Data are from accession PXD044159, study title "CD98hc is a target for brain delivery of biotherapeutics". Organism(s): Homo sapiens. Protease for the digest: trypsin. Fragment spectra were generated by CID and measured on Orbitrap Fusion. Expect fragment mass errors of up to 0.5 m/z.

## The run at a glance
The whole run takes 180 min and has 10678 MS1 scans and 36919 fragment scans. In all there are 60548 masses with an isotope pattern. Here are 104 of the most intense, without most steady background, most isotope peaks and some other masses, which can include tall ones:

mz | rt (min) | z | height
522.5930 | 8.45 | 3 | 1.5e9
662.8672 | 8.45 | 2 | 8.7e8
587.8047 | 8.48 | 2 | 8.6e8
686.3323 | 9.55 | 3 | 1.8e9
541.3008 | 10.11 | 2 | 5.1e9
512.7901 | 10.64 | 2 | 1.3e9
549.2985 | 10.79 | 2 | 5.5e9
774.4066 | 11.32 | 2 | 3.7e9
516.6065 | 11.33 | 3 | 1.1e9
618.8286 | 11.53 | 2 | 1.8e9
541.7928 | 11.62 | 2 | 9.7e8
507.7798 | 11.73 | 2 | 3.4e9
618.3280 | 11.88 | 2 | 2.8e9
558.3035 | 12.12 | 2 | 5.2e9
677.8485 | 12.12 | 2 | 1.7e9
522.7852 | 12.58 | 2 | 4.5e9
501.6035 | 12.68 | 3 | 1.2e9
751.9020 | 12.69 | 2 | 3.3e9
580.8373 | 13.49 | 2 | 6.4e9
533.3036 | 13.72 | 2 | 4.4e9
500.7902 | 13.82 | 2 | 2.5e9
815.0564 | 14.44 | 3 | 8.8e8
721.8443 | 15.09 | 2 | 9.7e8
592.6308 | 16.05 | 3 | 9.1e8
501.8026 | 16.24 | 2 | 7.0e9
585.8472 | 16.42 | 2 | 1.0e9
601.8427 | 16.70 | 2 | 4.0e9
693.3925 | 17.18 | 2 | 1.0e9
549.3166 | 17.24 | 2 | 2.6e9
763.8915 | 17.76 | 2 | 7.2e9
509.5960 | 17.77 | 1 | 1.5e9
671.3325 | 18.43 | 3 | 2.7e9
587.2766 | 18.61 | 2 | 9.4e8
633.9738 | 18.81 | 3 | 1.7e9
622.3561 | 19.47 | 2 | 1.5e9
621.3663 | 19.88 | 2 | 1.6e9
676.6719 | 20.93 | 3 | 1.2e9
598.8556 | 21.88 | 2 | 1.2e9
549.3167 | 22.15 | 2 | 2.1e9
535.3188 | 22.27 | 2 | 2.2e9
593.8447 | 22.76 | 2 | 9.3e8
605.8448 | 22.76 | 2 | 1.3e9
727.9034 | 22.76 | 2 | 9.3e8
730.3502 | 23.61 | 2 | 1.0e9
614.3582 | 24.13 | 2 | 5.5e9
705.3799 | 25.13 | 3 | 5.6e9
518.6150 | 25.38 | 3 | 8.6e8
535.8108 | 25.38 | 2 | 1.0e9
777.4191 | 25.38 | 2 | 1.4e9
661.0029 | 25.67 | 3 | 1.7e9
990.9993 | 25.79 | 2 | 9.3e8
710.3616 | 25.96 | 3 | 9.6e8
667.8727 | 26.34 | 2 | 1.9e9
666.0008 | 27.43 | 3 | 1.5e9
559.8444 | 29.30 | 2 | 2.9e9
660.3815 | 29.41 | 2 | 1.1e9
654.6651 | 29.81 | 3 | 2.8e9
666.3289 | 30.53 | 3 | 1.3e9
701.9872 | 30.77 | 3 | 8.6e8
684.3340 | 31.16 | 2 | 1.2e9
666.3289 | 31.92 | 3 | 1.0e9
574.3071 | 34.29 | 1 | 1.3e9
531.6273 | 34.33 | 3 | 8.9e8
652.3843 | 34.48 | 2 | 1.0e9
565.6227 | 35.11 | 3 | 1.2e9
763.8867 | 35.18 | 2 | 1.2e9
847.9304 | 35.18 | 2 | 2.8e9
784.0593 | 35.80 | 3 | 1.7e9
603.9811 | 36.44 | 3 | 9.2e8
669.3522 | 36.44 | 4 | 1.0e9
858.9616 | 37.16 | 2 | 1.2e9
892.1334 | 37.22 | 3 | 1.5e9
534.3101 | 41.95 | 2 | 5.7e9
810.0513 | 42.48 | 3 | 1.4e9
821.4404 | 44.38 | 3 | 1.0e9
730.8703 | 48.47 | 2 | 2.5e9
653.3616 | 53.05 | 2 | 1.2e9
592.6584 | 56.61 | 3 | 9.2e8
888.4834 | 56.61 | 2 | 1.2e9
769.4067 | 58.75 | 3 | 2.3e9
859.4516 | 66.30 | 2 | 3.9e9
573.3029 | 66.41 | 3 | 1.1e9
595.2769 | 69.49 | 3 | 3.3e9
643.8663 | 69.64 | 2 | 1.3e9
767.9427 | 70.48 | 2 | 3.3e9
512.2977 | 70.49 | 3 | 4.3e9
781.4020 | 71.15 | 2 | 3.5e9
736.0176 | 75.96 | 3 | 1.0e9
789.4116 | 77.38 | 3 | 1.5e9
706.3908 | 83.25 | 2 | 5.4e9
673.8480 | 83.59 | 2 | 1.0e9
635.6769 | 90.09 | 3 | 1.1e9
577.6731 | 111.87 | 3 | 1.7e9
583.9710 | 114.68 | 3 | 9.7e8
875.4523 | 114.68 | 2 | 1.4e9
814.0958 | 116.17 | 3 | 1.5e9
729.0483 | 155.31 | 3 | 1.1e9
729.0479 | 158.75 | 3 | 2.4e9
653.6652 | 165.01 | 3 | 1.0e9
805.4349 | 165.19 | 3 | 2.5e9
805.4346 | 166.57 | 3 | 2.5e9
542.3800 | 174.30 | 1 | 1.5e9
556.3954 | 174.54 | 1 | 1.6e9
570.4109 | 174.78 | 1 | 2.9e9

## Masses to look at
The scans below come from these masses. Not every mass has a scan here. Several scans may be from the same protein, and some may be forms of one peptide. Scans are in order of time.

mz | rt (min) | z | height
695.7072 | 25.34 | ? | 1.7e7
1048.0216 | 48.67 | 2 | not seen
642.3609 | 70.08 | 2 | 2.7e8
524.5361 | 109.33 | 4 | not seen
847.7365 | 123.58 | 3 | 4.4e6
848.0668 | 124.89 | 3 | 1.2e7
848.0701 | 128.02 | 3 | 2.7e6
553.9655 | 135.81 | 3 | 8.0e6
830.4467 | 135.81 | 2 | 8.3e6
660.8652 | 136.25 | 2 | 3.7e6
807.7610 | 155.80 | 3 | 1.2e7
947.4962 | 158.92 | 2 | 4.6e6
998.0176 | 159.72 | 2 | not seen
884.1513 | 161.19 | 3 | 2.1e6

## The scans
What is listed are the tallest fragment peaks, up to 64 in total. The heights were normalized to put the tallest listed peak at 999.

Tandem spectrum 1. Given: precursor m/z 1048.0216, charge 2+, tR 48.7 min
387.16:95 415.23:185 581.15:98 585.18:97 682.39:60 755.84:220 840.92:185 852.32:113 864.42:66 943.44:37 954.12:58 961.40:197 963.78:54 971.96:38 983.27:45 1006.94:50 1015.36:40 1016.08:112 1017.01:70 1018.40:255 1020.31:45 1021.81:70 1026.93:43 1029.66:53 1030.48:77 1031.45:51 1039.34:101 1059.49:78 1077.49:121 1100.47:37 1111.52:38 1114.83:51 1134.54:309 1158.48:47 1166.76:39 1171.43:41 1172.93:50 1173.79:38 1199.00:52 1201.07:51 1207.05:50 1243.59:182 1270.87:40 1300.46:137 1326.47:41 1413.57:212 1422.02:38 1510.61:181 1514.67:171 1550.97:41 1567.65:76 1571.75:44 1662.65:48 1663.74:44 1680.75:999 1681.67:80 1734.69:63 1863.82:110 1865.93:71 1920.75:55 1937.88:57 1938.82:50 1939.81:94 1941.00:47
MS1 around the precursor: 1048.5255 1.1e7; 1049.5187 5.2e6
Best match: [+229.1629]-GQP[+15.9949]GPP[+15.9949]GPQGPP[+15.9949]GIGYEGR
Confidence: fair
From: Collagen alpha-1(XVIII) chain (COL18A1, P39060), if the peptide is right
Ions assigned: 581.15 y5 | 864.42 y8 +P[+15.9949]GI | 961.40 y9 +P | 1018.40 y10 +G | 1243.59 y12 +PQ | 1300.46 y13 +G | 1413.57 y14 +P[+15.9949] | 1510.61 y15 +P | 755.84 y15++ | 1567.65 y16 +G | 1680.75 y17 +P[+15.9949] | 840.92 y17++ | 415.23 b2 +[+229.1629]-GQ | 585.18 b4 +P[+15.9949]G | 682.39 b5 +P | 852.32 b7 +P[+15.9949]G | 1077.49 b9 +PQ | 1134.54 b10 +G | 1514.67 b14 | 1571.75 b15 +G | 1734.69 b16 +Y | 1863.82 b17 +E | 1920.75 b18 +G | 943.44 y9-H2O | 1662.65 y17-H2O | 1059.49 b9-H2O | 387.16 a2 | 1681.67 y17 isotope

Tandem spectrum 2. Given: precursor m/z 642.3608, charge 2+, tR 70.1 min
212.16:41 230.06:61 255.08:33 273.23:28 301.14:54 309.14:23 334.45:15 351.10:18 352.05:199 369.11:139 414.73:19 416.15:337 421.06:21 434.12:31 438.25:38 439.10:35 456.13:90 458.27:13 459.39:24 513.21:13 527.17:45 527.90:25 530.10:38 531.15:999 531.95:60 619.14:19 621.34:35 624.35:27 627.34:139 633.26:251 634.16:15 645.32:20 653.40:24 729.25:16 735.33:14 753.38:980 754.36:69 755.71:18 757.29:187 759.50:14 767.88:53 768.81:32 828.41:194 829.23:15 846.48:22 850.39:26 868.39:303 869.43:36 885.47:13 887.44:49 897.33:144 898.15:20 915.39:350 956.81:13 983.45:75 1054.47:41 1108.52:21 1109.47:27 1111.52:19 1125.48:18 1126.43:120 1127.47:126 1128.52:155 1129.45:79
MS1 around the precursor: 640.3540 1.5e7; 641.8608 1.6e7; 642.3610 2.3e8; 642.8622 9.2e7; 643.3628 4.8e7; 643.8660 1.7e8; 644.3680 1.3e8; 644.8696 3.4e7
Best match: [+229.1629]-ADDILASPPR
Confidence: firm
From: Collagen alpha-1(XVIII) chain (COL18A1, P39060)
Ions assigned: 369.11 y3 +PPR | 456.13 y4 +S | 527.17 y5 +A | 753.38 y7 +IL | 868.39 y8 +D | 983.45 y9 +D | 301.14 b1 +[+229.1629]-A | 416.15 b2 +D | 531.15 b3 +D | 757.29 b5 +IL | 828.41 b6 +A | 915.39 b7 +S | 1109.47 b9 +PP | 352.05 y3-NH3 | 438.25 y4-H2O | 850.39 y8-H2O | 897.33 b7-H2O | 273.23 a1 | 887.44 a7 | 633.26 prec-H2O++ | 754.36 y7 isotope | 829.23 b6 isotope | 869.43 y8 isotope | 898.15 b7-H2O isotope

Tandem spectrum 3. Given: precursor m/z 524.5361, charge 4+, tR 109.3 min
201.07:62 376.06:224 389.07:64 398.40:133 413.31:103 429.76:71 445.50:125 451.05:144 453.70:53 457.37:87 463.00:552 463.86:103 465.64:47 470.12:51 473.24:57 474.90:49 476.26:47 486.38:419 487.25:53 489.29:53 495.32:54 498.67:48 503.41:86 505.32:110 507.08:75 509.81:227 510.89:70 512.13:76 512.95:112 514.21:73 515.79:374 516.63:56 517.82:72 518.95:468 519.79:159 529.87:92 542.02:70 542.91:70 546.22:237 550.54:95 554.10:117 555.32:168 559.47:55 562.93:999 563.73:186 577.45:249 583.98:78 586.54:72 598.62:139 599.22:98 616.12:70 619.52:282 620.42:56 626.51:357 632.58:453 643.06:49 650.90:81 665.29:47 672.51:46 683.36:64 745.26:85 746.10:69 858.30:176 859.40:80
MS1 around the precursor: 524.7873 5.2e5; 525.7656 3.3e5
Best match: SLQDTAELLSLENHPAK[+229.1629]
Confidence: firm
From: Microtubule-actin cross-linking factor 1, isoforms 1/2/3/4/5 (MACF1, Q9UPN3)
Ions assigned: 398.40 y5++ | 463.00 y6++ +E | 562.93 y8++ +SL | 619.52 y9++ +L | 413.31 y9+++ | 451.05 y10+++ +L | 632.58 y15+++ | 201.07 b2 +SL | 745.26 b7 | 858.30 b8 +L | 429.76 b8++ | 486.38 b9++ +L | 529.87 b10++ +S | 586.54 b11++ +L | 650.90 b12++ +E | 599.22 b6-NH3 | 577.45 b11-H2O++ | 859.40 b8 isotope

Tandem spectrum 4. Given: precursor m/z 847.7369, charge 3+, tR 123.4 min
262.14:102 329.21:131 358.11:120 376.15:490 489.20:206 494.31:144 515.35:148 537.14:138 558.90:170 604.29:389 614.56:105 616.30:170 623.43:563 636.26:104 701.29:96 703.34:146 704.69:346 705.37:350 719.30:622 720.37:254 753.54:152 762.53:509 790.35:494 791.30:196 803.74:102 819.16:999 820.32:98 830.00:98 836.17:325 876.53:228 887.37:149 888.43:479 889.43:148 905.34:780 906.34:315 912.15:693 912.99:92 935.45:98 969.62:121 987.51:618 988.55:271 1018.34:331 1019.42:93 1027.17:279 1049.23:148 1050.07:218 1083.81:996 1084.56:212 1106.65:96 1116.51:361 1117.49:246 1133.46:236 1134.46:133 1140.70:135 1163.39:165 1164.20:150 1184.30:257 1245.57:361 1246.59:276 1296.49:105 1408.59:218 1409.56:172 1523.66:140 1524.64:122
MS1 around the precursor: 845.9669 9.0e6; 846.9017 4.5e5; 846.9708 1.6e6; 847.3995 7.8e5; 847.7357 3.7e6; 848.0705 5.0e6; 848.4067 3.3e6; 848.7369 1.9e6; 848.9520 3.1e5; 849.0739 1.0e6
Best match: [+229.1629]-VWTSGQVEEYDLDADDINSR
Confidence: firm
From: Aquaporin-1 (AQP1, P29972)
Ions assigned: 262.14 y2 +SR | 376.15 y3 +N | 489.20 y4 +I | 604.29 y5 +D | 719.30 y6 +D | 790.35 y7 +A | 905.34 y8 +D | 1018.34 y9 +L | 1133.46 y10 +D | 1296.49 y11 +Y | 329.21 b1 +[+229.1629]-V | 515.35 b2 +W | 616.30 b3 +T | 703.34 b4 +S | 888.43 b6 +GQ | 987.51 b7 +V | 1116.51 b8 +E | 1245.57 b9 +E | 623.43 b9++ | 704.69 b10++ +Y | 1523.66 b11 +D | 762.53 b11++ | 819.16 b12++ +L | 876.53 b13++ +D | 912.15 b14++ +A | 969.62 b15++ +D | 1027.17 b16++ +D | 1083.81 b17++ +I | 1140.70 b18++ +N | 1184.30 b19++ +S | 358.11 y3-H2O | 701.29 y6-H2O | 887.37 y8-H2O | 753.54 b11-H2O++ | 1408.59 b10 or y12-NH3 | 720.37 y6 isotope | 791.30 y7 isotope | 889.43 b6 isotope | 906.34 y8 isotope | 988.55 b7 isotope | 1019.42 y9 isotope | 1117.49 b8 isotope | 1134.46 y10 isotope | 1246.59 b9 isotope | 1524.64 b11 isotope

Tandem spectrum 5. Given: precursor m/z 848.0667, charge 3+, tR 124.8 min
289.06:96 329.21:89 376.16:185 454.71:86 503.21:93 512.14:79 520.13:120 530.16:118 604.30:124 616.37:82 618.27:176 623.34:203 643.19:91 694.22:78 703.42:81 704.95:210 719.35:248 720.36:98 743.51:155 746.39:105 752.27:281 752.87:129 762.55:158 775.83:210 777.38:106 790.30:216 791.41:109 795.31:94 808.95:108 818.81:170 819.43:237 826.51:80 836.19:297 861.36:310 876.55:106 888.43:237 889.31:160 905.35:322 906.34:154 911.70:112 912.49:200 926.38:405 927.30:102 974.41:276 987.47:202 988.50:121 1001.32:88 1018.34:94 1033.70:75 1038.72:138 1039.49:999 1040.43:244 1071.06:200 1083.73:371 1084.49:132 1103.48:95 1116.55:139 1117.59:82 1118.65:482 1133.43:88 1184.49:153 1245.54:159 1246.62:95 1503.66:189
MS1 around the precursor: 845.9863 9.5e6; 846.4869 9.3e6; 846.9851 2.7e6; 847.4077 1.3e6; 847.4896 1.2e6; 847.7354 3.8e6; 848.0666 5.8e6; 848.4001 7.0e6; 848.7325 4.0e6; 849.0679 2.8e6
Best match: [+229.1629]-VWTSGQVEEYDLDADDINSR at M+1
Confidence: tentative
Close rivals: [+229.1629]-VWTSGQ[+0.9840]VEEYDLDADDINSR, speculative
From: Aquaporin-1 (AQP1, P29972)
Ions assigned, taking the likeliest candidate: 376.16 y3 +NSR | 604.30 y5 +DI | 719.35 y6 +D | 790.30 y7 +A | 905.35 y8 +D | 1133.43 y10 +DL | 329.21 b1 +[+229.1629]-V | 616.37 b3 +WT | 703.42 b4 +S | 888.43 b6 +GQ | 987.47 b7 +V | 1116.55 b8 +E | 1245.54 b9 +E | 762.55 b11++ +YD | 876.55 b13++ +LD | 1083.73 b17++ | 1184.49 b19++ +NS | 720.36 y6 isotope | 791.41 y7 isotope | 889.31 b6 isotope | 906.34 y8 isotope | 988.50 b7 isotope | 1117.59 b8 isotope | 1246.62 b9 isotope

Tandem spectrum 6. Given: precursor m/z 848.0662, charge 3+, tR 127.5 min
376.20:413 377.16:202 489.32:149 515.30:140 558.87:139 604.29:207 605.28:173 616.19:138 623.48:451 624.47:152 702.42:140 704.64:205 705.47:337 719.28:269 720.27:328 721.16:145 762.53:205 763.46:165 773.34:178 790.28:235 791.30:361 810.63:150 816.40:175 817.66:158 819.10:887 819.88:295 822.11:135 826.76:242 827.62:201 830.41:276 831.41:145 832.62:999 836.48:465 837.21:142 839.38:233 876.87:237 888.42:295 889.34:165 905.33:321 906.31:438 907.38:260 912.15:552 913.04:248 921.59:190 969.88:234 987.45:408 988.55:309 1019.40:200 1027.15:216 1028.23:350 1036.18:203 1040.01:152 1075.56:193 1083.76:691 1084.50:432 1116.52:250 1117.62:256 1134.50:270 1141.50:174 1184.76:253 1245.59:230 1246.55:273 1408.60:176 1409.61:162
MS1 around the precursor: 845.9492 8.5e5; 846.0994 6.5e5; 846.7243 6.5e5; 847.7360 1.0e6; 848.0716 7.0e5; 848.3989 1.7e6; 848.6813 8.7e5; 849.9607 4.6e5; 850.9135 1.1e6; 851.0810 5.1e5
Best match: [+229.1629]-VWTSGQVEEYDLDADDIN[+0.9840]SR
Confidence: speculative
From: Aquaporin-1 (AQP1, P29972), if the peptide is right
Ions assigned: 377.16 y3 +N[+0.9840]SR | 605.28 y5 +DI | 720.27 y6 +D | 791.30 y7 +A | 906.31 y8 +D | 1019.40 y9 +L | 1134.50 y10 +D | 515.30 b2 +[+229.1629]-VW | 616.19 b3 +T | 888.42 b6 +SGQ | 987.45 b7 +V | 1116.52 b8 +E | 1245.59 b9 +E | 623.48 b9++ | 1408.60 b10 +Y | 762.53 b11++ +D | 819.10 b12++ +L | 876.87 b13++ +D | 912.15 b14++ +A | 969.88 b15++ +D | 1027.15 b16++ +D | 1083.76 b17++ +I | 1141.50 b18++ +N[+0.9840] | 1184.76 b19++ +S | 773.34 y7-H2O | 558.87 y10-H2O++ or b8++ | 721.16 y6 isotope | 907.38 y8 isotope | 988.55 b7 isotope | 1409.61 b10 isotope

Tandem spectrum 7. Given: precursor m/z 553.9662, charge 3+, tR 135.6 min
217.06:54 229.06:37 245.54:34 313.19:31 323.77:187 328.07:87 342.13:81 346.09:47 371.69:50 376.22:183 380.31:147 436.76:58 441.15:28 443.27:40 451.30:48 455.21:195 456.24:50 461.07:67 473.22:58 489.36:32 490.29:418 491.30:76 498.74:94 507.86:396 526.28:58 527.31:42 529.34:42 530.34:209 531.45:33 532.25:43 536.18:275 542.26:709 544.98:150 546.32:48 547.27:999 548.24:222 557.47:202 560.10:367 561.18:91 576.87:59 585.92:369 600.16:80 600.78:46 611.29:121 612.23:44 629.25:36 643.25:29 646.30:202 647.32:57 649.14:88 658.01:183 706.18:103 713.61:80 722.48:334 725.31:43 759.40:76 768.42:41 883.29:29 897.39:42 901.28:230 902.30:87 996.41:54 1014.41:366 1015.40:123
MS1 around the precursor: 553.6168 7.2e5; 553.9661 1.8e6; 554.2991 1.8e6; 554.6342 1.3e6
Best match: DTEDVPMILVGNK[+229.1629]
Confidence: firm
From: Ras-related protein Rap-1A (RAP1A, P62834)
Ions assigned: 376.22 y1 +K[+229.1629] | 490.29 y2 +N | 547.27 y3 +G | 646.30 y4 +V | 323.77 y4++ | 759.40 y5 +L | 380.31 y5++ | 436.76 y6++ +I | 658.01 y10++ | 722.48 y11++ +E | 217.06 b2 +DT | 346.09 b3 +E | 461.07 b4 +D | 560.10 b5 +V | 901.28 b8 +PMI | 451.30 b8++ | 1014.41 b9 +L | 507.86 b9++ | 557.47 b10++ +V | 585.92 b11++ +G | 473.22 y2-NH3 | 529.34 y3-H2O | 530.34 y3-NH3 | 328.07 b3-H2O | 883.29 b8-H2O | 996.41 b9-H2O | 498.74 b9-H2O++ | 491.30 y2 isotope | 531.45 y3-NH3 isotope | 548.24 y3 isotope | 561.18 b5 isotope | 647.32 y4 isotope | 902.30 b8 isotope | 1015.40 b9 isotope

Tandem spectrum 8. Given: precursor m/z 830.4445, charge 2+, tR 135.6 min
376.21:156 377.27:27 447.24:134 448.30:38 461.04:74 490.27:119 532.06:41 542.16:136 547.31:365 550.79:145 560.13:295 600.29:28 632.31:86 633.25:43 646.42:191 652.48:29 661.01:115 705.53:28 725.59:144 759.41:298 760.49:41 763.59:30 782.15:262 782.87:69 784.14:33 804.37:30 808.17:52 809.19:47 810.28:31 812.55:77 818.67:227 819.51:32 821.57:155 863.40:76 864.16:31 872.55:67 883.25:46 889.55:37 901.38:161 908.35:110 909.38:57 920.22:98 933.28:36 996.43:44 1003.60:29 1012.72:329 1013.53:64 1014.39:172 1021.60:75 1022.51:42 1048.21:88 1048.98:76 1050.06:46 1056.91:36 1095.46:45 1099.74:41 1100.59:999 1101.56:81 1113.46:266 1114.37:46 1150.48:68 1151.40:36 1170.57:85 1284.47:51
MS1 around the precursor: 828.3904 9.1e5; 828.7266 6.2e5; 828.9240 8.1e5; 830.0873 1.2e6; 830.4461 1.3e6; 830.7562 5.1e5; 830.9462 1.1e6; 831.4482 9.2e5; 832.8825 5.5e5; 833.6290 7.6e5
The same neutral mass as scan 7, at another charge and at about the same time. Shared peaks include scan 7's b5, b8, b9, y1, y2, y3, y4 and y5.
Best match: DTEDVPMILVGNK[+229.1629]
Confidence: firm
From: Ras-related protein Rap-1A (RAP1A, P62834)
Ions assigned: 376.21 y1 +K[+229.1629] | 490.27 y2 +N | 547.31 y3 +G | 646.42 y4 +V | 759.41 y5 +L | 872.55 y6 +I | 1003.60 y7 +M | 1100.59 y8 +P | 550.79 y8++ | 600.29 y9++ +V | 461.04 b4 | 560.13 b5 +V | 901.38 b8 +PMI | 1014.39 b9 +L | 1113.46 b10 +V | 1170.57 b11 +G | 1284.47 b12 +N | 542.16 b5-H2O | 883.25 b8-H2O | 996.43 b9-H2O | 1095.46 b10-H2O | 821.57 prec-H2O++ | 377.27 y1 isotope | 760.49 y5 isotope | 1101.56 y8 isotope | 1114.37 b10 isotope

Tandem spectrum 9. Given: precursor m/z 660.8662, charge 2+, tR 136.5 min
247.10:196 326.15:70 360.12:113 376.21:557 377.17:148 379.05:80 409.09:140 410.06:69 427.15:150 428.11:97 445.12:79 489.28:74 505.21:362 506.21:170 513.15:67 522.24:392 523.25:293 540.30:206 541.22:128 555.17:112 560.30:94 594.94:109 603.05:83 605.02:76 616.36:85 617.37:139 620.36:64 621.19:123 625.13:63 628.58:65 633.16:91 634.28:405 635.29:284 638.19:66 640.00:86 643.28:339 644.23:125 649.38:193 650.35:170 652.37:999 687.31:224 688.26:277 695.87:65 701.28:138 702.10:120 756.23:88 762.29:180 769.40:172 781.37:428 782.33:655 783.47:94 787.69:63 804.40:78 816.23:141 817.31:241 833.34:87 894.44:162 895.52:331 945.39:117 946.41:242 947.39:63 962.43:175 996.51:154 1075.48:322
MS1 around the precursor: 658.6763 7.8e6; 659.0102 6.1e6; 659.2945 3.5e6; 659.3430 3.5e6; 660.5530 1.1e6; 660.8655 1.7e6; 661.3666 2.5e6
Best match: DPLTLFEEK[+229.1629]
Confidence: firm
From: Glutamate--cysteine ligase catalytic subunit (GCLC, P48506)
Ions assigned: 376.21 y1 +K[+229.1629] | 505.21 y2 +E | 634.28 y3 +E | 781.37 y4 +F | 894.44 y5 +L | 326.15 b3 +DPL | 427.15 b4 +T | 540.30 b5 +L | 687.31 b6 +F | 816.23 b7 +E | 945.39 b8 +E | 489.28 y6-H2O++ | 409.09 b4-H2O | 522.24 b5-H2O | 377.17 y1 isotope

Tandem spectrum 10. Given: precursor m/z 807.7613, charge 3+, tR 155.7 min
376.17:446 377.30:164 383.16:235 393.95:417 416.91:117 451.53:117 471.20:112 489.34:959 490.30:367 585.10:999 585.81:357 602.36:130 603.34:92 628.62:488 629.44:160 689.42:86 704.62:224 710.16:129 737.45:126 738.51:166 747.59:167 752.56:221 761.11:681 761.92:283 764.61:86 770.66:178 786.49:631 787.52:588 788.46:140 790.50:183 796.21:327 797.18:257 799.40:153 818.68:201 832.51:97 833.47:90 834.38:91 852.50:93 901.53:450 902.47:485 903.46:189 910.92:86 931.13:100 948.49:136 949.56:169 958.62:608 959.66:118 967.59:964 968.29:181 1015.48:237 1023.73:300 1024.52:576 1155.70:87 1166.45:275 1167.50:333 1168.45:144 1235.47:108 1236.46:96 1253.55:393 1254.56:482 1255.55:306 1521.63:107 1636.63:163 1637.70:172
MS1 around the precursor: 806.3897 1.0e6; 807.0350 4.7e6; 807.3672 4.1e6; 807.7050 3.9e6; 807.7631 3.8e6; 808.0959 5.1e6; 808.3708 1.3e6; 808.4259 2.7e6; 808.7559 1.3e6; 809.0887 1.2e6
Best match: DTQDIVHDLESPGIDPSIIK[+229.1629]
Confidence: good
From: Microtubule-actin cross-linking factor 1, isoforms 1/2/3/4/5 (MACF1, Q9UPN3)
Ions assigned: 376.17 y1 +K[+229.1629] | 489.34 y2 +I | 602.36 y3 +I | 689.42 y4 +S | 786.49 y5 +P | 393.95 y5++ | 901.53 y6 +D | 451.53 y6++ | 585.10 y9++ +PGI | 628.62 y10++ +S | 1166.45 b10 | 1253.55 b11 +S | 704.62 b13++ +PG | 761.11 b14++ +I | 818.68 b15++ +D | 1023.73 b19++ | 377.30 y1 isotope | 490.30 y2 isotope

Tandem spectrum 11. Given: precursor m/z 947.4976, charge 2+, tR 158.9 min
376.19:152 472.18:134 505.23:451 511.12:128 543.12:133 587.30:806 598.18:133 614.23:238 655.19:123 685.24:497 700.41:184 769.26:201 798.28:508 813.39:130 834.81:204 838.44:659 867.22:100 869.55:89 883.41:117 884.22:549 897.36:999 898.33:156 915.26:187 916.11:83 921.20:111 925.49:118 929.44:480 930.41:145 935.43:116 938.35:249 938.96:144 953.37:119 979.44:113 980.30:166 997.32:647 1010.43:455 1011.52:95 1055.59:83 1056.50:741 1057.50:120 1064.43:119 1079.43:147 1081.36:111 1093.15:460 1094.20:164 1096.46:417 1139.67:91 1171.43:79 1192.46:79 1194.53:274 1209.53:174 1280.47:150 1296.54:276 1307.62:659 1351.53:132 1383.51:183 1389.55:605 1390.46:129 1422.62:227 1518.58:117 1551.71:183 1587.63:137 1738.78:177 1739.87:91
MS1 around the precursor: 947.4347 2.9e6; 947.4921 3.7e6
Best match: [+229.1629]-LEDLLQDSMDEK[+229.1629]
Confidence: firm
From: Microtubule-actin cross-linking factor 1, isoforms 1/2/3/4/5 (MACF1, Q9UPN3)
Ions assigned: 376.19 y1 +K[+229.1629] | 505.23 y2 +E | 838.44 y5 +SMD | 953.37 y6 +D | 1081.36 y7 +Q | 1194.53 y8 +L | 1307.62 y9 +L | 1422.62 y10 +D | 1551.71 y11 +E | 472.18 b2 +[+229.1629]-LE | 587.30 b3 +D | 700.41 b4 +L | 813.39 b5 +L | 1056.50 b7 +QD | 1389.55 b10 +SMD | 1518.58 b11 +E | 935.43 y6-H2O | 1064.43 y7-NH3 | 938.35 prec-H2O++ | 1057.50 b7 isotope | 1390.46 b10 isotope

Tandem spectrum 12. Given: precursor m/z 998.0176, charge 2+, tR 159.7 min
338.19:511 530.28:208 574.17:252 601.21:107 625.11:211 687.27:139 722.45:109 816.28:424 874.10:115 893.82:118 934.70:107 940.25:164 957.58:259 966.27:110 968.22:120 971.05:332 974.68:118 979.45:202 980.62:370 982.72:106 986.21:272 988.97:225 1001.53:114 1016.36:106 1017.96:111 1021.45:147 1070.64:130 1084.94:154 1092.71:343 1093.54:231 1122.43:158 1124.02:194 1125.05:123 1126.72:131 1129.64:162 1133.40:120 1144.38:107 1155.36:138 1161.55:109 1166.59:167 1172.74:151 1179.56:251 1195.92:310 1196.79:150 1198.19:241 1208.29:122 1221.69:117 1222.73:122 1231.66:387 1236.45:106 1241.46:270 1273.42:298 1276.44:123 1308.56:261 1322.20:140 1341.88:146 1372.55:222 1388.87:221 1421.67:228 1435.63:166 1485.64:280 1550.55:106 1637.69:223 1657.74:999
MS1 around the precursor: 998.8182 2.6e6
Best match: [+229.1629]-QSELESIQEVLGDYR
Confidence: firm
From: Microtubule-actin cross-linking factor 1, isoforms 1/2/3/4/5 (MACF1, Q9UPN3)
Ions assigned: 338.19 y2 +YR | 722.45 y6 | 979.45 y8 +QE | 1092.71 y9 +I | 1179.56 y10 +S | 1308.56 y11 +E | 1421.67 y12 +L | 1550.55 y13 +E | 1637.69 y14 +S | 574.17 b3 +[+229.1629]-QSE | 687.27 b4 +L | 816.28 b5 +E | 1016.36 b7 +SI | 1144.38 b8 +Q | 1273.42 b9 +E | 1372.55 b10 +V | 1485.64 b11 +L | 1657.74 b13 +GD | 1161.55 y10-H2O | 988.97 prec-H2O++ | 1093.54 y9 isotope

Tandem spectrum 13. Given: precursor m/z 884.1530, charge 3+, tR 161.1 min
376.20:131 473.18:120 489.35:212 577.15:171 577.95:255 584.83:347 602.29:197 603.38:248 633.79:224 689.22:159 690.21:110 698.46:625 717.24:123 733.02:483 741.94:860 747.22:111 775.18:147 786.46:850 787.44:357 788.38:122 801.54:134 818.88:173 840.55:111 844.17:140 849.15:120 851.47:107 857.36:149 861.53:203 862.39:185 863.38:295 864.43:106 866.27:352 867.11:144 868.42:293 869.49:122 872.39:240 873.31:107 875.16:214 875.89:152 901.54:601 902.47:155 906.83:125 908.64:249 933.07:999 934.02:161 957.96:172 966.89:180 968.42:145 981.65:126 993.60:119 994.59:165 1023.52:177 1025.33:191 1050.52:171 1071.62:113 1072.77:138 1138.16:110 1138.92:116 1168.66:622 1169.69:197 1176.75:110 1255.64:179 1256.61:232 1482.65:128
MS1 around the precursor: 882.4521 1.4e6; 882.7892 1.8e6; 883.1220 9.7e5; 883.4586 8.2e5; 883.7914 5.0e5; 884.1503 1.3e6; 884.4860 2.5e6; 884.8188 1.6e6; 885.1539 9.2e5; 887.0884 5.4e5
Relative to scan 10, the neutral mass is about 229.18 Da heavier. The peaks in common include scan 10's y1, y2, y3, y5, y6 and y9++. Moved by the same mass, divided by the ion's charge: scan 10's b11 to 1482.65, b13++ to 818.88, b15++ to 933.07, b19++ to 1138.16.
Best match: [+229.1629]-DTQDIVHDLESPGIDPSIIK[+229.1629]
Confidence: firm
From: Microtubule-actin cross-linking factor 1, isoforms 1/2/3/4/5 (MACF1, Q9UPN3)
Ions assigned: 376.20 y1 +K[+229.1629] | 489.35 y2 +I | 602.29 y3 +I | 786.46 y5 +PS | 901.54 y6 +D | 1071.62 y8 +GI | 1168.66 y9 +P | 584.83 y9++ | 1255.64 y10 +S | 689.22 b4 | 633.79 b9++ | 698.46 b10++ +E | 1482.65 b11 +S | 741.94 b11++ | 818.88 b13++ +PG | 933.07 b15++ +ID | 1138.16 b19++ | 733.02 b11-H2O++ | 875.89 b14++ or y14++ | 981.65 y16++ or b16++ | 787.44 y5 isotope | 902.47 y6 isotope | 1169.69 y9 isotope

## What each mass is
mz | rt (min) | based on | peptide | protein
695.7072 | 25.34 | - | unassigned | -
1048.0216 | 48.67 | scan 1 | [+229.1629]-GQP[+15.9949]GPP[+15.9949]GPQGPP[+15.9949]GIGYEGR (uncertain) | COL18A1, if the peptide is right
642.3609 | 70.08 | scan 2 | [+229.1629]-ADDILASPPR | COL18A1
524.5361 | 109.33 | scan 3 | SLQDTAELLSLENHPAK[+229.1629] | MACF1
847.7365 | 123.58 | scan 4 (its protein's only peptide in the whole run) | [+229.1629]-VWTSGQVEEYDLDADDINSR | AQP1 (rests on one peptide)
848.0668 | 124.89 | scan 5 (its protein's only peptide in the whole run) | [+229.1629]-VWTSGQVEEYDLDADDINSR at M+1 (uncertain) | AQP1 (rests on one peptide)
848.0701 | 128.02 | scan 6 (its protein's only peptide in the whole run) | [+229.1629]-VWTSGQVEEYDLDADDIN[+0.9840]SR (only a guess) | AQP1, if the peptide is right (rests on one peptide)
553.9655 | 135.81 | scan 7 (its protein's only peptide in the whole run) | DTEDVPMILVGNK[+229.1629] | RAP1A (rests on one peptide)
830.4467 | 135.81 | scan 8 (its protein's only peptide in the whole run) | DTEDVPMILVGNK[+229.1629] | RAP1A (rests on one peptide)
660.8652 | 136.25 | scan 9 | DPLTLFEEK[+229.1629] | GCLC
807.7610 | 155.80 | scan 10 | DTQDIVHDLESPGIDPSIIK[+229.1629] | MACF1
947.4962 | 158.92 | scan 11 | [+229.1629]-LEDLLQDSMDEK[+229.1629] | MACF1
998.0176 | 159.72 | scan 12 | [+229.1629]-QSELESIQEVLGDYR | MACF1
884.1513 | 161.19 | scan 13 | [+229.1629]-DTQDIVHDLESPGIDPSIIK[+229.1629] | MACF1

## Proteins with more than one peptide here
- Scans 3, 10, 11, 12 and 13: 4 peptides of Microtubule-actin cross-linking factor 1, isoforms 1/2/3/4/5 (MACF1, Q9UPN3). These scans cover residues 738-754, 824-835, 1267-1281 and 6022-6041 of its 7388 residues.